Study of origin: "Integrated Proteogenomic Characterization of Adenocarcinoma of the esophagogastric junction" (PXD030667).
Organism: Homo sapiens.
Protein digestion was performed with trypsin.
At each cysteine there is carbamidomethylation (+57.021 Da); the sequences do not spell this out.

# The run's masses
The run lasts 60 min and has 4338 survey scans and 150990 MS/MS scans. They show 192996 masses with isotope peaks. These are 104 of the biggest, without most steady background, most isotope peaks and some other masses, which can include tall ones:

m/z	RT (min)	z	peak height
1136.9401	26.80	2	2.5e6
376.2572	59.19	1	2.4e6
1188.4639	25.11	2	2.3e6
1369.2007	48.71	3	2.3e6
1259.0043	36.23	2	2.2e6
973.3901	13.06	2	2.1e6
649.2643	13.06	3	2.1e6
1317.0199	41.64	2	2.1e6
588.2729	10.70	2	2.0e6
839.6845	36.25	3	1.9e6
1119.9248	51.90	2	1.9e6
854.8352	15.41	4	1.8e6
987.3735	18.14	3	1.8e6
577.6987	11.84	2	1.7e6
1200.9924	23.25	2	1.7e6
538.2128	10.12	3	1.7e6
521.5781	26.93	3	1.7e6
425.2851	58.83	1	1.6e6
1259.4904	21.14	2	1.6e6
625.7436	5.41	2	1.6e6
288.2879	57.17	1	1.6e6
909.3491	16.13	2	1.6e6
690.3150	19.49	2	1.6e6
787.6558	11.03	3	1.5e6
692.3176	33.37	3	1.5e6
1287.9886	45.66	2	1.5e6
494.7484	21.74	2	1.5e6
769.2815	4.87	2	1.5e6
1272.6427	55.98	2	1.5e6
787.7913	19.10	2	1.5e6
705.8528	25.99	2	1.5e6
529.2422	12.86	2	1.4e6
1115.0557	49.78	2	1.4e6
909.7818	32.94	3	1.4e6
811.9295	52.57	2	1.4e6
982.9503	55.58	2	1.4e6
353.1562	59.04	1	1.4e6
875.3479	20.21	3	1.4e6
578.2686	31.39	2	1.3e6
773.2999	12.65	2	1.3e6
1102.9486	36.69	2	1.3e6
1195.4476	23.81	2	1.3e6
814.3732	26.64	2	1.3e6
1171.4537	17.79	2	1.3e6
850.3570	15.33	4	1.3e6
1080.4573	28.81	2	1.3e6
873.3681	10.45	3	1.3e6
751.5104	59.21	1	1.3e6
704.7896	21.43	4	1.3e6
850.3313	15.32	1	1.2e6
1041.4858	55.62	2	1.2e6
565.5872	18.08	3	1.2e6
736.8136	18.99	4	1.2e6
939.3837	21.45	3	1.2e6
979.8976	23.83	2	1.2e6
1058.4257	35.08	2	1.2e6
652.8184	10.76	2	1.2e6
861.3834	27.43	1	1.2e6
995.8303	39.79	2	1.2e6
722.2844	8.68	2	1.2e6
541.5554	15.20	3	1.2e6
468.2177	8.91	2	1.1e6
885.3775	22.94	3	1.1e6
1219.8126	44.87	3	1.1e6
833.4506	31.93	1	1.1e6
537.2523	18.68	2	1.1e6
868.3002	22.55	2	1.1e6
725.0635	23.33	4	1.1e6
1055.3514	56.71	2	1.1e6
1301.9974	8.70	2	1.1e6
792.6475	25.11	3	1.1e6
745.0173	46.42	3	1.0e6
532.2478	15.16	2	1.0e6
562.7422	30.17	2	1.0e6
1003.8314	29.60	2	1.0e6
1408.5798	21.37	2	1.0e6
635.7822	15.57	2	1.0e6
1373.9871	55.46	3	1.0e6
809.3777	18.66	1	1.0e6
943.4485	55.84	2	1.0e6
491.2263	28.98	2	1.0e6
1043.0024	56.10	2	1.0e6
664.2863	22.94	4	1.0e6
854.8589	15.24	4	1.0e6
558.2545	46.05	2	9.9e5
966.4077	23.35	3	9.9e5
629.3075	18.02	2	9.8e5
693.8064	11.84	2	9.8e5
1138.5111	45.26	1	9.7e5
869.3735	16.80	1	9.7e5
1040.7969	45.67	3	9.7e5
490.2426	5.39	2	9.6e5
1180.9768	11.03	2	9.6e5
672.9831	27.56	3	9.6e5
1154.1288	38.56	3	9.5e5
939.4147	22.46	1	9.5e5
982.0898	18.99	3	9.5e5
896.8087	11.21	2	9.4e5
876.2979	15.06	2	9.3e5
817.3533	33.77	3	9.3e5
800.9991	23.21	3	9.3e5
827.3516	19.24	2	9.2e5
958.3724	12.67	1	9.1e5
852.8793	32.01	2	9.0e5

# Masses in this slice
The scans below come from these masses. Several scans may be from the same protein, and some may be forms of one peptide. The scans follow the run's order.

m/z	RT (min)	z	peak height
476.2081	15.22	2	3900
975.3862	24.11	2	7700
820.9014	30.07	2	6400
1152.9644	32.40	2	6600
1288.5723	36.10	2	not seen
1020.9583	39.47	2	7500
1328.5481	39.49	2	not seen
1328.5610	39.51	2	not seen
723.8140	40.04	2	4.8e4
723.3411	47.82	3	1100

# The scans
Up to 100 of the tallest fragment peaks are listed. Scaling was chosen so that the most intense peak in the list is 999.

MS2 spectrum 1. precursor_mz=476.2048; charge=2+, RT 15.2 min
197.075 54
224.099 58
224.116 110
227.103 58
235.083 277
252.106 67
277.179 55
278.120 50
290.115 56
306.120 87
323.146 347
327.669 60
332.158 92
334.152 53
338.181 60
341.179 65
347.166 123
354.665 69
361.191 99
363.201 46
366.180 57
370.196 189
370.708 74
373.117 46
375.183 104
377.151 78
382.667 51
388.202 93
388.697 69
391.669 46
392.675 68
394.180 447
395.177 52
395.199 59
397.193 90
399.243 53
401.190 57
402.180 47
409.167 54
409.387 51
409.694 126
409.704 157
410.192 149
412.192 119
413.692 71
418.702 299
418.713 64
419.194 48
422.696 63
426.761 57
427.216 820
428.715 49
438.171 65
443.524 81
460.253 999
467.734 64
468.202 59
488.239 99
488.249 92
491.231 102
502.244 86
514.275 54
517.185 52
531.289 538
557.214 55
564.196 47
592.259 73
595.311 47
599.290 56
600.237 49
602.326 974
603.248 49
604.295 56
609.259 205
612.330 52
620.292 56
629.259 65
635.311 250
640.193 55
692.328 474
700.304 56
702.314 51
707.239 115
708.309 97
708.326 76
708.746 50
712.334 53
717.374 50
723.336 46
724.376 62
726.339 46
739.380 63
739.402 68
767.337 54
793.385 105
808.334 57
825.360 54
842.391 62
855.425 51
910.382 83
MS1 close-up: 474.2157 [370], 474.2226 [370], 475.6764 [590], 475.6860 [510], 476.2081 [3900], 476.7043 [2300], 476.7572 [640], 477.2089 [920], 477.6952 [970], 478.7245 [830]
Peptide call: NHAAPFS[+79.9663]K
Confidence: 0.99
Fragment ions:
* 224.116 = a2
* 235.083 = b2-17
* 252.106 = b2
* 306.120 = b3-17
* 323.146 = b3
* 363.201 = y3-98
* 370.196 = y7-98(2+)
* 377.151 = b4-17
* 394.180 = b4
* 419.194 = y7(2+)
* 427.216 = parent-98(2+)
* 460.253 = y4-98
* 491.231 = b5
* 531.289 = y5-98
* 602.326 = y6-98
* 620.292 = b6-18
* 629.259 = y5
* 700.304 = y6
* 739.380 = y7-98

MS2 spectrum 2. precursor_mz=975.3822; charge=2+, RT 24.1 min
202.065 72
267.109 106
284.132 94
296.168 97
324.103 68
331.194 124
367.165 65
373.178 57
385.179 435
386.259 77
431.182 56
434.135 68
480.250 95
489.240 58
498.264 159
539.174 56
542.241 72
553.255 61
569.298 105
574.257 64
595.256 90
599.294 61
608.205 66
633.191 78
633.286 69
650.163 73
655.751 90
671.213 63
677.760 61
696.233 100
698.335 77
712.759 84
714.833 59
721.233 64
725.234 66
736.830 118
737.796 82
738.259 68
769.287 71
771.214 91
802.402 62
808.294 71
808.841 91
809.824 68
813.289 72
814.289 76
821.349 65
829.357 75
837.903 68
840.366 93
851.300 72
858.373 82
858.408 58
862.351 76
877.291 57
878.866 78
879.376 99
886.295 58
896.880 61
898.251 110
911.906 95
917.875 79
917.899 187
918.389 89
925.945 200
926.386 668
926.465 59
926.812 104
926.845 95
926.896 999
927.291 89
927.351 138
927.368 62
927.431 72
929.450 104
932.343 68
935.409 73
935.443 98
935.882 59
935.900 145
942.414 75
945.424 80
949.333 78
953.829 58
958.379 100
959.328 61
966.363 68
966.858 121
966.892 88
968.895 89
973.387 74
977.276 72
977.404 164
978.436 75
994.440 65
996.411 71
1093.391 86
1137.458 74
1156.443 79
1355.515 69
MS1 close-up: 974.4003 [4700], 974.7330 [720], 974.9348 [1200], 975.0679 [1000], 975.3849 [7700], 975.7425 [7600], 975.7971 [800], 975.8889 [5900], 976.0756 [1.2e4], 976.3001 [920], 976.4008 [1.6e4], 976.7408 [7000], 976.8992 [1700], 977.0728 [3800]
Peptide call: KQS[+79.9663]DSSTYDCEAITQH
Confidence: 0.60
Also possible: KQSDS[+79.9663]STYDCEAITQH (0.25); KQSDSS[+79.9663]TYDCEAITQH (0.10); KQSDSST[+79.9663]YDCEAITQH (0.05)
Too few site-determining ions to place the modification firmly.
Fragment ions (best match):
* 267.109 = y2-17
* 284.132 = y2
* 367.165 = y3-18
* 385.179 = y3
* 480.250 = y4-18
* 498.264 = y4
* 539.174 = b4
* 569.298 = y5
* 608.205 = b5-18
* 677.760 = b12-98(2+)
* 698.335 = y6
* 814.289 = b7
* 840.366 = y7-18
* 858.373 = y7
* 862.351 = y15-98(2+)
* 879.376 = b8-98
* 926.386 = parent-98(2+)
* 959.328 = b8-18
* 966.363 = parent-18(2+)
* 966.858 = parent-17(2+)
* 973.387 = y8

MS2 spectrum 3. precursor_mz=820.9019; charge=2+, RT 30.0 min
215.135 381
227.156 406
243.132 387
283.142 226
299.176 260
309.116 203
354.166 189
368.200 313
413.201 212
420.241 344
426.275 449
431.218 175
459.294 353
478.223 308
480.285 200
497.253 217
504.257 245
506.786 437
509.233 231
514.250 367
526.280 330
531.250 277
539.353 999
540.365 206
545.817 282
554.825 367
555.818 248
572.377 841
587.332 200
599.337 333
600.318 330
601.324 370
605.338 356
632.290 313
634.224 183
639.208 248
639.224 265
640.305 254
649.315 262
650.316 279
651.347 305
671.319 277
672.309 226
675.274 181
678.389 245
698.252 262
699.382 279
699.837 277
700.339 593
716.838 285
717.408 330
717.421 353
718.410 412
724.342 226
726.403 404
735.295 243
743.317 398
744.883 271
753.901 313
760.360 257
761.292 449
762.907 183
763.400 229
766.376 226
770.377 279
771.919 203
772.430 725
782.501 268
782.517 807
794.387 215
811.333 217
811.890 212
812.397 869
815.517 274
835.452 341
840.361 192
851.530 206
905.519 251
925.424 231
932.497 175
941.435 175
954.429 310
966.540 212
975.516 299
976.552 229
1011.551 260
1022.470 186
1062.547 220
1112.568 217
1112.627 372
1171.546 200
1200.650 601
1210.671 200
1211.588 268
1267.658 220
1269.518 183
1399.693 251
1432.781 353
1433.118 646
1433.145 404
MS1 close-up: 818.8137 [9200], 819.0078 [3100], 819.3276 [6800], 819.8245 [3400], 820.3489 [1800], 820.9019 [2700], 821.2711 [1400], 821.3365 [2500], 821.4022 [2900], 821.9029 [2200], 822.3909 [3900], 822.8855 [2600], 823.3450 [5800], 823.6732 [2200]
Peptide call: ELTSTCS[+79.9663]PIISKPK
Confidence: 0.98
Fragment ions:
* 215.135 = a2
* 243.132 = b2
* 413.201 = b4-18
* 426.275 = y8-98(2+)
* 431.218 = b4
* 459.294 = y4
* 514.250 = b5-18
* 539.353 = internal-PIISK
* 572.377 = y5
* 600.318 = y11-98(2+)
* 640.305 = y11-18(2+)
* 649.315 = y11(2+)
* 699.837 = y12(2+)
* 771.919 = parent-98(2+)
* 782.517 = y7
* 811.890 = parent-18(2+)
* 812.397 = parent-17(2+)
* 851.530 = y8-98
* 932.497 = y8-17
* 1011.551 = y9-98
* 1112.627 = y10-98
* 1171.546 = b11-98
* 1269.518 = b11

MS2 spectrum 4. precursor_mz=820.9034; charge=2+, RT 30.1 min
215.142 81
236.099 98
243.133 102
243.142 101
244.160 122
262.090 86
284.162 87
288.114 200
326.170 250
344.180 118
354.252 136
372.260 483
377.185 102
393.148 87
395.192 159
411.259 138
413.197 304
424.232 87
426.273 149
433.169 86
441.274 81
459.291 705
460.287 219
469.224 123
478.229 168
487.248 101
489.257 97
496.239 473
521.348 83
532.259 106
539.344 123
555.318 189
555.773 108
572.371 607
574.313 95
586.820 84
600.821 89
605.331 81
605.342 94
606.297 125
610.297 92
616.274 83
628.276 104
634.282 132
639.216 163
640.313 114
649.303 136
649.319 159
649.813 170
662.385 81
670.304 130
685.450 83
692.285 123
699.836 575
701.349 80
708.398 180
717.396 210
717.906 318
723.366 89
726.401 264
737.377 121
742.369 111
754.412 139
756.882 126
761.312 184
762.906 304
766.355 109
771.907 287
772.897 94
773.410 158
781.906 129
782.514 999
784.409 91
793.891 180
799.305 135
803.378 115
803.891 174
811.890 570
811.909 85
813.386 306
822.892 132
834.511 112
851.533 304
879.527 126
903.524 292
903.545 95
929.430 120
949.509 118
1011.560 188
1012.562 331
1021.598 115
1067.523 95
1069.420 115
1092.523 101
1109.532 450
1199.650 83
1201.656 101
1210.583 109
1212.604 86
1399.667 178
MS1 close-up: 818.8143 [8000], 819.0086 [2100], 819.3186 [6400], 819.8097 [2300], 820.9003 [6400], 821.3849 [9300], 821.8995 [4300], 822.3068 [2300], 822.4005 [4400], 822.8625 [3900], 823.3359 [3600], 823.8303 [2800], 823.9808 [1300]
Same precursor as scan 3 and at about the same time. The peaks in common include that scan's b2, y4, y5, y7, y11(2+) and y12(2+).
Peptide call: ELTSTCS[+79.9663]PIISKPK
Confidence: 0.99
Fragment ions:
* 215.142 = a2
* 243.133 = b2
* 244.160 = y2
* 326.170 = b3-18
* 344.180 = b3
* 372.260 = y3
* 411.259 = internal-PIIS
* 413.197 = b4-18
* 426.273 = y8-98(2+)
* 441.274 = y4-18
* 459.291 = y4
* 532.259 = b5
* 572.371 = y5
* 640.313 = y11-18(2+)
* 649.319 = y11(2+)
* 685.450 = y6
* 692.285 = b6
* 699.836 = y12(2+)
* 761.312 = b7-98
* 771.907 = parent-98(2+)
* 782.514 = y7
* 811.890 = parent-18(2+)
* 851.533 = y8-98
* 949.509 = y8
* 1011.560 = y9-98
* 1069.420 = b9
* 1092.523 = y9-17
* 1109.532 = y9
* 1199.650 = y11-98
* 1210.583 = y10

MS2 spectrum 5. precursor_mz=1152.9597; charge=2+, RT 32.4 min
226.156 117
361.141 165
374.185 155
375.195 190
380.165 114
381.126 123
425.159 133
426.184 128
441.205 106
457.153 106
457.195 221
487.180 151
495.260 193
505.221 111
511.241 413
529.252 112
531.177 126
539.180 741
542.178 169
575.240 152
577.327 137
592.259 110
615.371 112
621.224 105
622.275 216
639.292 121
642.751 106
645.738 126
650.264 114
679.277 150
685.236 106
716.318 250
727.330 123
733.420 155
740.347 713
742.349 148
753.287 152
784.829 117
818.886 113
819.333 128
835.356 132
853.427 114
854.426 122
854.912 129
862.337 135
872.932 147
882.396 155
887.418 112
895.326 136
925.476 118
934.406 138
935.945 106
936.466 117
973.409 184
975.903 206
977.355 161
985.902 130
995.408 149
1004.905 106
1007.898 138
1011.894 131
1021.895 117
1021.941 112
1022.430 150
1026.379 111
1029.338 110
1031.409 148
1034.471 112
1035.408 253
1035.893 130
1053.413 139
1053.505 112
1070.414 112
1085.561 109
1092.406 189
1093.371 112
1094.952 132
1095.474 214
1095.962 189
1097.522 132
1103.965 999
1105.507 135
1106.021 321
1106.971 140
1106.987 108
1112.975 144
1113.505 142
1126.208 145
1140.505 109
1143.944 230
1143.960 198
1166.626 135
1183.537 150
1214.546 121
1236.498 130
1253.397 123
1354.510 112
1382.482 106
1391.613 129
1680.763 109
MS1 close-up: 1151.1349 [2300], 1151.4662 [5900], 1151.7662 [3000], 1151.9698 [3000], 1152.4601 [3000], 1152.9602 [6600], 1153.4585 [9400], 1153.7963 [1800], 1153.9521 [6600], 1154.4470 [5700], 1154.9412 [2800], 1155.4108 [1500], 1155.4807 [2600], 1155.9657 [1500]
Peptide call: KQS[+79.9663]DSSTYDCEAITQHHAF
Confidence: 0.55
Also possible: KQSDS[+79.9663]STYDCEAITQHHAF (0.15); KQSDSS[+79.9663]TYDCEAITQHHAF (0.15); KQSDSST[+79.9663]YDCEAITQHHAF (0.10)
Too few site-determining ions to place the modification firmly.
Fragment ions (best match):
* 374.185 = y3
* 441.205 = b4-98
* 511.241 = y4
* 539.180 = b4
* 622.275 = y5-17
* 639.292 = y5
* 716.318 = b7-98
* 740.347 = y6
* 784.829 = b14-98(2+)
* 853.427 = y7
* 854.426 = y7 isotope
* 975.903 = y17-98(2+)
* 977.355 = b8
* 985.902 = b17-98(2+)
* 1026.379 = b17-17(2+)
* 1053.505 = y9
* 1070.414 = b18(2+)
* 1092.406 = b9
* 1103.965 = parent-98(2+)
* 1143.960 = parent-18(2+)
* 1354.510 = b12-98

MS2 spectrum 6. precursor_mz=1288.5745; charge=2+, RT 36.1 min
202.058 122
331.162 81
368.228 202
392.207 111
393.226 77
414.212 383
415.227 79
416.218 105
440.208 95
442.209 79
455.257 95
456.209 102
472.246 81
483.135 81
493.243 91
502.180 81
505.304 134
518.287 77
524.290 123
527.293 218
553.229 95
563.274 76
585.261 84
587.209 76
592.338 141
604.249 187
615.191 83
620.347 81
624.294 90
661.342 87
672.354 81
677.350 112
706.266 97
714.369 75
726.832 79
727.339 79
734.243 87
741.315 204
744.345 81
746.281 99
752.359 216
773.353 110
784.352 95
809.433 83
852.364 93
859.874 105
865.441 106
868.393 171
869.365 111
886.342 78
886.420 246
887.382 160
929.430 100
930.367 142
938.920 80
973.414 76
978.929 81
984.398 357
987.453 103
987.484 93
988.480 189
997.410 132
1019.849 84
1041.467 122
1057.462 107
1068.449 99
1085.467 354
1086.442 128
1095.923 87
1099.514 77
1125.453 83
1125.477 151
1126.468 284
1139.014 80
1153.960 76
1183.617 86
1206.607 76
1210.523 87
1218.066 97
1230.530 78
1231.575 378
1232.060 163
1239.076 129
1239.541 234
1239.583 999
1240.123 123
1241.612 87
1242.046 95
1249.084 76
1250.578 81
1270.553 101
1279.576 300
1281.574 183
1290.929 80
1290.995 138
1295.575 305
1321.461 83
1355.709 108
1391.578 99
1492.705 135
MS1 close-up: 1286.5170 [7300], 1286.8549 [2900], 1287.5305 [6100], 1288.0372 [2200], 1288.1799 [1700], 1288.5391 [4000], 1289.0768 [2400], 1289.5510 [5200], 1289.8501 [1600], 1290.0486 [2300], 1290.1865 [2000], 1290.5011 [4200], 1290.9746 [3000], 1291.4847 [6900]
Peptide call: KGSIS[+79.9663]STQDTPVAVEEDCSLASSK
Confidence: 0.40
Also possible: KGS[+79.9663]ISSTQDTPVAVEEDCSLASSK (0.35); KGSISS[+79.9663]TQDTPVAVEEDCSLASSK (0.10); another sequence or form (0.15)
Too few site-determining ions to place the modification firmly.
Fragment ions (best match):
* 368.228 = b4-18
* 392.207 = y4
* 455.257 = b5-98
* 505.304 = y5
* 553.229 = b5
* 592.338 = y6
* 677.350 = b14-98(2+)
* 741.315 = b7
* 752.359 = y7
* 852.364 = b8-17
* 869.365 = b8
* 886.420 = b9-98
* 984.398 = b9
* 987.453 = b19-98(2+)
* 987.484 = b10-98
* 1085.467 = b10
* 1125.477 = y10
* 1183.617 = b12-98
* 1239.583 = parent-98(2+)
* 1279.576 = parent-18(2+)
* 1281.574 = b12
* 1295.575 = y12

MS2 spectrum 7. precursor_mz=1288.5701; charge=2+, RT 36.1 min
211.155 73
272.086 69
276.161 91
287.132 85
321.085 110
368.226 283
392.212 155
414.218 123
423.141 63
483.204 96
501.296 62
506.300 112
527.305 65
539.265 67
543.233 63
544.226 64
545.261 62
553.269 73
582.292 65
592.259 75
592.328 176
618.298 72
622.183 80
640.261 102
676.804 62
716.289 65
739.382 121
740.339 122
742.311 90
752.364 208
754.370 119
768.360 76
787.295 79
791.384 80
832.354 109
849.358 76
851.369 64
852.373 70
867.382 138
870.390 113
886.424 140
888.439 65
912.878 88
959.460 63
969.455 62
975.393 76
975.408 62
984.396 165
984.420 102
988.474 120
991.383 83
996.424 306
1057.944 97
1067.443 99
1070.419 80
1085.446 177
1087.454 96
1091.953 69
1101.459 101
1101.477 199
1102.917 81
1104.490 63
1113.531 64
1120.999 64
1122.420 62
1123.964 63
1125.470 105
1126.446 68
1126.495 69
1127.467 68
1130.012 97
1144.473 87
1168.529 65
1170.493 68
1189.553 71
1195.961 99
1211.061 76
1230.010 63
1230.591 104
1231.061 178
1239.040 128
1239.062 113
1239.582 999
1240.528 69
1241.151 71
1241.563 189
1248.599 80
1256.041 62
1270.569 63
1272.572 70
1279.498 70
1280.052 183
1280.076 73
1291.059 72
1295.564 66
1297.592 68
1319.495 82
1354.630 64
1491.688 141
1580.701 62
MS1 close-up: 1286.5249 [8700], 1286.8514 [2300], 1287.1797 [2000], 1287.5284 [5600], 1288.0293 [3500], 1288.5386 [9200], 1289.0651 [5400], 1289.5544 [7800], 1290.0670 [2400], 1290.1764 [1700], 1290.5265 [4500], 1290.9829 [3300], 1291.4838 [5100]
Peptide call: KGS[+79.9663]ISSTQDTPVAVEEDCSLASSK
Confidence: 0.40
Also possible: KGSIS[+79.9663]STQDTPVAVEEDCSLASSK (0.30); KGSISS[+79.9663]TQDTPVAVEEDCSLASSK (0.25)
Too few site-determining ions to place the modification firmly.
Fragment ions (best match):
* 368.226 = b4-98
* 392.212 = y4
* 592.328 = y6
* 640.261 = b6
* 676.804 = b13(2+)
* 752.364 = y7
* 851.369 = b8-18
* 852.373 = b8-18 isotope
* 867.382 = y8
* 886.424 = b9-98
* 984.396 = b9
* 996.424 = y9
* 1067.443 = b10-18
* 1085.446 = b10
* 1125.470 = y10
* 1239.582 = parent-98(2+)
* 1280.052 = parent-17(2+)
* 1295.564 = y12
* 1491.688 = y14
* 1580.701 = b15

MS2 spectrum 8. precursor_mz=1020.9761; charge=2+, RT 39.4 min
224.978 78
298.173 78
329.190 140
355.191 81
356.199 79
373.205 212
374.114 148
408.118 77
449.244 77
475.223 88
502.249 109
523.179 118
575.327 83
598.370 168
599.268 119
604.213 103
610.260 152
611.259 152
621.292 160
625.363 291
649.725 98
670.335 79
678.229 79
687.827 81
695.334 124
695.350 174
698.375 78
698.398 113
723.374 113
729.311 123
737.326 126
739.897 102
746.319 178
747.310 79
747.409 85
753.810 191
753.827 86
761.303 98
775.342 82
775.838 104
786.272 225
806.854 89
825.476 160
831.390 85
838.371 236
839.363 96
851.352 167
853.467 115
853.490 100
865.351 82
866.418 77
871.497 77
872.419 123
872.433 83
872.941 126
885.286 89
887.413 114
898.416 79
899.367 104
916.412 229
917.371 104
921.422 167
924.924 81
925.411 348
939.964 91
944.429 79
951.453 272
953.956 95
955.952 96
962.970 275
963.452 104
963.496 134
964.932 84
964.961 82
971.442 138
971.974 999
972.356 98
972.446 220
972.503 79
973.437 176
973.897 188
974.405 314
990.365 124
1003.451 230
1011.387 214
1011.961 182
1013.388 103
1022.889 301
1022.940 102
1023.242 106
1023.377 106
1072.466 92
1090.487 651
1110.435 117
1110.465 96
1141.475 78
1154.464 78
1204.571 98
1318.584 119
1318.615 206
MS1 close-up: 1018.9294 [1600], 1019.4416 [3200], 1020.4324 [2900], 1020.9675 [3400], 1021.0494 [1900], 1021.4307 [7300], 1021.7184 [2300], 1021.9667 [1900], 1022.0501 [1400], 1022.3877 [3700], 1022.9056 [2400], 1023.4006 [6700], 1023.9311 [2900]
Peptide call: LSKS[+79.9663]NIDISSGLEDEEPK
Confidence: 0.55
Also possible: LS[+79.9663]KSNIDISSGLEDEEPK (0.40)
Too few site-determining ions to place the modification firmly.
Fragment ions (best match):
* 355.191 = y3-18
* 373.205 = y3
* 502.249 = y4
* 599.268 = y5-18
* 610.260 = b5
* 625.363 = b6-98
* 746.319 = y6
* 838.371 = b7
* 853.467 = b8-98
* 898.416 = y8-18
* 916.412 = y8
* 951.453 = b8
* 971.974 = parent-98(2+)
* 1003.451 = y9
* 1011.961 = parent-18(2+)
* 1072.466 = y10-18
* 1090.487 = y10
* 1318.615 = y12

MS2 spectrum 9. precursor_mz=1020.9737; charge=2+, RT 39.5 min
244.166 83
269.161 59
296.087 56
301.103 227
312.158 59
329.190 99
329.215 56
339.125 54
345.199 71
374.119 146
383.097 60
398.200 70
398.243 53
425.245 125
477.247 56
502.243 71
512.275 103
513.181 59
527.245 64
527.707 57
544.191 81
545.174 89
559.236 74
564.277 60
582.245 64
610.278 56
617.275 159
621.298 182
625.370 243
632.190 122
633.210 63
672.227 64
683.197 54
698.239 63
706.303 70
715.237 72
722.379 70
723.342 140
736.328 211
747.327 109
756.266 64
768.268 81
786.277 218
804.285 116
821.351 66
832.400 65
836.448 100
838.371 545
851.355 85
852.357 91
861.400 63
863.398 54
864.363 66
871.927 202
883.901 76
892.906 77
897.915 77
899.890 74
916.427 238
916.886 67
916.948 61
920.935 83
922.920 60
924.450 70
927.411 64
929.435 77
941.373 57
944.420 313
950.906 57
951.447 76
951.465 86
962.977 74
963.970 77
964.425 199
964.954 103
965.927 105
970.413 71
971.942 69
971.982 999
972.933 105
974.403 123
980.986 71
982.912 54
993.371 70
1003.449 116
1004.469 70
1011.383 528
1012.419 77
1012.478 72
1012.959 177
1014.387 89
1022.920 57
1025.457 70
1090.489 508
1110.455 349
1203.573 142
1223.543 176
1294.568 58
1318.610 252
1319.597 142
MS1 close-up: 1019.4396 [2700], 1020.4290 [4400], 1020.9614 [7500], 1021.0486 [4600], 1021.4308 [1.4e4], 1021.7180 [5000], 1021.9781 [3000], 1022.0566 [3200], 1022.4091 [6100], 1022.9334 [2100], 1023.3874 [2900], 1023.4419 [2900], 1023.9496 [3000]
Peptide call: LSKS[+79.9663]NIDISSGLEDEEPK
Confidence: 0.98
Fragment ions:
* 244.166 = y2
* 329.215 = b3
* 374.119 = internal-EDE
* 398.243 = b4-98
* 502.243 = y4
* 512.275 = b5-98
* 617.275 = y5
* 625.370 = b6-98
* 723.342 = b6
* 821.351 = b7-17
* 838.371 = b7
* 871.927 = y16-98(2+)
* 916.427 = y8
* 951.447 = b8
* 964.425 = y17(2+)
* 971.982 = parent-98(2+)
* 1003.449 = y9
* 1012.478 = parent-17(2+)
* 1090.489 = y10
* 1203.573 = y11
* 1318.610 = y12

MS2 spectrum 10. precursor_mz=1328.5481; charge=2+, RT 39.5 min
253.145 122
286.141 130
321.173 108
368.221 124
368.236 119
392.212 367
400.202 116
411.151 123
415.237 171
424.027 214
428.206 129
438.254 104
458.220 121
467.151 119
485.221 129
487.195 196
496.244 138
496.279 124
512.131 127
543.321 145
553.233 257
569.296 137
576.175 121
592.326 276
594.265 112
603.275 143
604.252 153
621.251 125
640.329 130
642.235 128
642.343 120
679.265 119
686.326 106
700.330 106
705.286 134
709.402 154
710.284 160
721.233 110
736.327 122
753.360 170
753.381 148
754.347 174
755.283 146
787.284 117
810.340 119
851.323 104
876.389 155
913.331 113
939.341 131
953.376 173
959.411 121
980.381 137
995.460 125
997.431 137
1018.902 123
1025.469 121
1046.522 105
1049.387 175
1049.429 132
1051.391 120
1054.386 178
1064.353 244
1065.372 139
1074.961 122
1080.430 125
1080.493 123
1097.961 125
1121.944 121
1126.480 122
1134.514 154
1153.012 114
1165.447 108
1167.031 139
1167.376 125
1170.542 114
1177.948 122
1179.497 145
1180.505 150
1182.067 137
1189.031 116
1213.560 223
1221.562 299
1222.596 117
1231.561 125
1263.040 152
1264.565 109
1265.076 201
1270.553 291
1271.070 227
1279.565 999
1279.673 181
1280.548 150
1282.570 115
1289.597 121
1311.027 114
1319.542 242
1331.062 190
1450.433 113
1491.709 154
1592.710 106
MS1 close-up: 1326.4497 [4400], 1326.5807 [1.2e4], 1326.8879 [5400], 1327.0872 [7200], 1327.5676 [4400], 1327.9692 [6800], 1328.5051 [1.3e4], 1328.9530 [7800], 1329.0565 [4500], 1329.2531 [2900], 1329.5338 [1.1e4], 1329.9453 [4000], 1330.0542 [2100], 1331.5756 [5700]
Peptide call: KGS[+79.9663]ISS[+79.9663]TQDTPVAVEEDCSLASSK
Confidence: 0.25
Also possible: KGSIS[+79.9663]S[+79.9663]TQDTPVAVEEDCSLASSK (0.25); KGS[+79.9663]ISST[+79.9663]QDTPVAVEEDCSLASSK (0.10); KGSIS[+79.9663]ST[+79.9663]QDTPVAVEEDCSLASSK (0.10); another sequence or form (0.30)
Too few site-determining ions to place the modification firmly.
Fragment ions (best match):
* 321.173 = y3
* 368.236 = b4-98
* 392.212 = y4
* 553.233 = b5
* 592.326 = y6
* 1064.353 = b9
* 1279.565 = parent-98(2+)
* 1319.542 = parent-18(2+)
* 1491.709 = y14
* 1592.710 = y15

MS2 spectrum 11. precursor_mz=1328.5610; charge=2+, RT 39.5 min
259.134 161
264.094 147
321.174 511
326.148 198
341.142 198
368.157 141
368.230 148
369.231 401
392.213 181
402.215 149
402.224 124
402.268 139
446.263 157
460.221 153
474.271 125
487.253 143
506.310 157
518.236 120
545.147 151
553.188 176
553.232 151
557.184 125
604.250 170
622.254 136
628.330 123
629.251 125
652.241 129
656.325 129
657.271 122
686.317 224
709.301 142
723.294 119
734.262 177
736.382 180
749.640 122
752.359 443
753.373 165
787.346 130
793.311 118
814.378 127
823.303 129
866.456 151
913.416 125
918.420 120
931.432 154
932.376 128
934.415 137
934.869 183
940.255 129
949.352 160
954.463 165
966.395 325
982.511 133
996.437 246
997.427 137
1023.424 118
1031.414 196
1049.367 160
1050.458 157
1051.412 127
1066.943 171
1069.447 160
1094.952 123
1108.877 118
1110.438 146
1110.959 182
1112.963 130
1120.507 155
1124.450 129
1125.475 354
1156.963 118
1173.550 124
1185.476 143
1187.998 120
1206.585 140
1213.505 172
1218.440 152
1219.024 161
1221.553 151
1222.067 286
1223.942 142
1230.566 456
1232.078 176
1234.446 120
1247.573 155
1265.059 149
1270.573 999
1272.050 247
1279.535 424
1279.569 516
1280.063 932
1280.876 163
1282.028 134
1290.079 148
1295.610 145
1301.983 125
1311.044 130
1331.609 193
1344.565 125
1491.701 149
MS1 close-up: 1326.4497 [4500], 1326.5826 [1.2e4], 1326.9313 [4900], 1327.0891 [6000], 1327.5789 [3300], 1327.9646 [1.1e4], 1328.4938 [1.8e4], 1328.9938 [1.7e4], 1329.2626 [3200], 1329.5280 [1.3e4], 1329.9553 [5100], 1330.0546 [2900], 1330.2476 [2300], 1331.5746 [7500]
Peptide call: KGS[+79.9663]ISS[+79.9663]TQDTPVAVEEDCSLASSK
Confidence: 0.35
Also possible: KGSIS[+79.9663]S[+79.9663]TQDTPVAVEEDCSLASSK (0.20); KGS[+79.9663]IS[+79.9663]STQDTPVAVEEDCSLASSK (0.10); KGS[+79.9663]ISSTQDT[+79.9663]PVAVEEDCSLASSK (0.10); another sequence or form (0.25)
Too few site-determining ions to place the modification firmly.
Fragment ions (best match):
* 321.174 = y3
* 368.230 = b4-98
* 392.213 = y4
* 553.232 = b5
* 622.254 = b6-98
* 723.294 = b7-98
* 752.359 = y7
* 918.420 = y17(2+)
* 949.352 = b8
* 966.395 = b9-98
* 996.437 = y9
* 1124.450 = b20-17(2+)
* 1125.475 = y10
* 1279.569 = parent-98(2+)
* 1280.063 = parent-98(2+) isotope
* 1491.701 = y14

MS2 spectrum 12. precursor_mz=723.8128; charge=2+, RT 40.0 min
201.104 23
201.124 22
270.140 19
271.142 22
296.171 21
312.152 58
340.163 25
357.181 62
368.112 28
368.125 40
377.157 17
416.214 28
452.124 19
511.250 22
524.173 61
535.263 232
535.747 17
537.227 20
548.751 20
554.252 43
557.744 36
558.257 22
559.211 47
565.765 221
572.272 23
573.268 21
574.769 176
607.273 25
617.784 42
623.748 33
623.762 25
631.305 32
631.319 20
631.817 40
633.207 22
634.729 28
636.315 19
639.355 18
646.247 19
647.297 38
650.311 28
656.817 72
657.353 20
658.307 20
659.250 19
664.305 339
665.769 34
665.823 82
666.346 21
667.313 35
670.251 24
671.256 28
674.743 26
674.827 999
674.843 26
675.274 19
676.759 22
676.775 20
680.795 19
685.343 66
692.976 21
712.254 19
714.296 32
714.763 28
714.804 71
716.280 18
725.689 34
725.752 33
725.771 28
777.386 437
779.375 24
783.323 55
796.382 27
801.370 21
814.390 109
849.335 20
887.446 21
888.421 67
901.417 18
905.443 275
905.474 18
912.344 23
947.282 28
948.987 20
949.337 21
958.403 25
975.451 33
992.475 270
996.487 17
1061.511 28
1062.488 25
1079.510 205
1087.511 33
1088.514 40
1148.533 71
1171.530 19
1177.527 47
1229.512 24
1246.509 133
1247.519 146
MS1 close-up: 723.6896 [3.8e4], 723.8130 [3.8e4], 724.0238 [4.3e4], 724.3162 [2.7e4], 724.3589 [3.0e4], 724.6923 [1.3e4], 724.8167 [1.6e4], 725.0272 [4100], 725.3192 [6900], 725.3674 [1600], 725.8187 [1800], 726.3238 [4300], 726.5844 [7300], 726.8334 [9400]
Peptide call: SLS[+79.9663]SSQLECLSR
Confidence: 0.99
Fragment ions:
* 201.124 = b2
* 270.140 = b3-98
* 357.181 = b4-98
* 368.125 = b3
* 416.214 = internal-SSQL
* 524.173 = b5-18
* 535.263 = y4
* 572.272 = b6-98
* 574.769 = y10-98(2+)
* 623.762 = y10(2+)
* 631.319 = y11-98(2+)
* 664.305 = y5
* 670.251 = b6
* 674.827 = parent-98(2+)
* 685.343 = b7-98
* 714.804 = parent-18(2+)
* 777.386 = y6
* 783.323 = b7
* 814.390 = b8-98
* 887.446 = y7-18
* 888.421 = y7-17
* 905.443 = y7
* 975.451 = y8-17
* 992.475 = y8
* 1061.511 = y9-18
* 1062.488 = y9-17
* 1079.510 = y9
* 1087.511 = b10-98
* 1088.514 = b10-98 isotope
* 1148.533 = y10-98
* 1246.509 = y10
* 1247.519 = y10 isotope

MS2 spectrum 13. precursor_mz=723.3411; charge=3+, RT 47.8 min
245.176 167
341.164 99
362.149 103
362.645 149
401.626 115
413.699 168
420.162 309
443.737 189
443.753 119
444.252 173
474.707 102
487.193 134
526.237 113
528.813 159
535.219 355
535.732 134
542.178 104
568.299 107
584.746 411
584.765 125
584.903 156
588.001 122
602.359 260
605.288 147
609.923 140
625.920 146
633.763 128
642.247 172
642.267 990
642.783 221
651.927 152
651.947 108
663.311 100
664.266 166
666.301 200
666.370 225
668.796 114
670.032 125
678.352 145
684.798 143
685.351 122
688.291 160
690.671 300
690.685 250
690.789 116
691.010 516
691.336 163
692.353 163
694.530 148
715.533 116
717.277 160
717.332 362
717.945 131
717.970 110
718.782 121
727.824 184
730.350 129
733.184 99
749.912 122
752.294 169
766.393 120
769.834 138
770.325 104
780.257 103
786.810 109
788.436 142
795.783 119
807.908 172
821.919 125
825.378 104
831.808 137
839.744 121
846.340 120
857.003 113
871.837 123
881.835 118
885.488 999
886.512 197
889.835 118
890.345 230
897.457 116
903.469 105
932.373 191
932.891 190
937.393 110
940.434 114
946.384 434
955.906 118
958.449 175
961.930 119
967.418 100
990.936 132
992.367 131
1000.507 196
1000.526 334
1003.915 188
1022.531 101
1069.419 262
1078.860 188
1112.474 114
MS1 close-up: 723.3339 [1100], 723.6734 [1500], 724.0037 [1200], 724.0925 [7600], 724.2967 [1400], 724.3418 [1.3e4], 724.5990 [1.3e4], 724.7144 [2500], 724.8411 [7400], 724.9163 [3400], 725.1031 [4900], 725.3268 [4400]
Peptide call: RASY[+79.9663]GHSMVVDPWGTVVAR
Confidence: 0.90
Fragment ions:
* 420.162 = b7(2+)
* 535.219 = b9(2+)
* 584.746 = b10(2+)
* 602.359 = y6
* 633.763 = b11-17(2+)
* 642.267 = b11(2+)
* 690.685 = parent-98(3+)
* 690.789 = b12(2+)
* 717.332 = parent-18(3+)
* 752.294 = b6
* 788.436 = y7
* 885.488 = y8
* 961.930 = b17(2+)
* 1000.526 = y9
* 1069.419 = b9

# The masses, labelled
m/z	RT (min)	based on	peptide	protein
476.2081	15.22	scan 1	NHAAPFS[+79.9663]K	HSPA4 (or a close relative)
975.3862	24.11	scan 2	KQS[+79.9663]DSSTYDCEAITQH (site uncertain)	PITPNM3
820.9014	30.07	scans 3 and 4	ELTSTCS[+79.9663]PIISKPK	HSPA4
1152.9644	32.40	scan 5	KQS[+79.9663]DSSTYDCEAITQHHAF (site uncertain)	PITPNM3
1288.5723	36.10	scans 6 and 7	KGSIS[+79.9663]STQDTPVAVEEDCSLASSK (site uncertain)	PITPNM3
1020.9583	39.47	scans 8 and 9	LSKS[+79.9663]NIDISSGLEDEEPK	PITPNM3
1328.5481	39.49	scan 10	KGS[+79.9663]ISS[+79.9663]TQDTPVAVEEDCSLASSK (only a guess)	PITPNM3, if the peptide is right
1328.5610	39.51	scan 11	KGS[+79.9663]ISS[+79.9663]TQDTPVAVEEDCSLASSK (only a guess)	PITPNM3, if the peptide is right
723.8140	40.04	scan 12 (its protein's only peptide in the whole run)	SLS[+79.9663]SSQLECLSR	ZDHHC23 (rests on one peptide)
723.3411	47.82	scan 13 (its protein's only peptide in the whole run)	RASY[+79.9663]GHSMVVDPWGTVVAR	NIT1 (rests on one peptide)

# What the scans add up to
- Scans 1, 3 and 4: 2 peptides of Heat shock 70 kDa protein 4 (HSPA4, P34932). These scans cover residues 423-430 and 774-787 of its 840 residues. 1 of the peptides could also come from a close relative.
- Scans 2, 5, 6, 7, 8 and 9: 4 peptides of Membrane-associated phosphatidylinositol transfer protein 3 (PITPNM3, Q9BZ71). These scans cover residues 293-316, 318-335 and 341-359 of its 974 residues. Scans 10 and 11 may belong here too.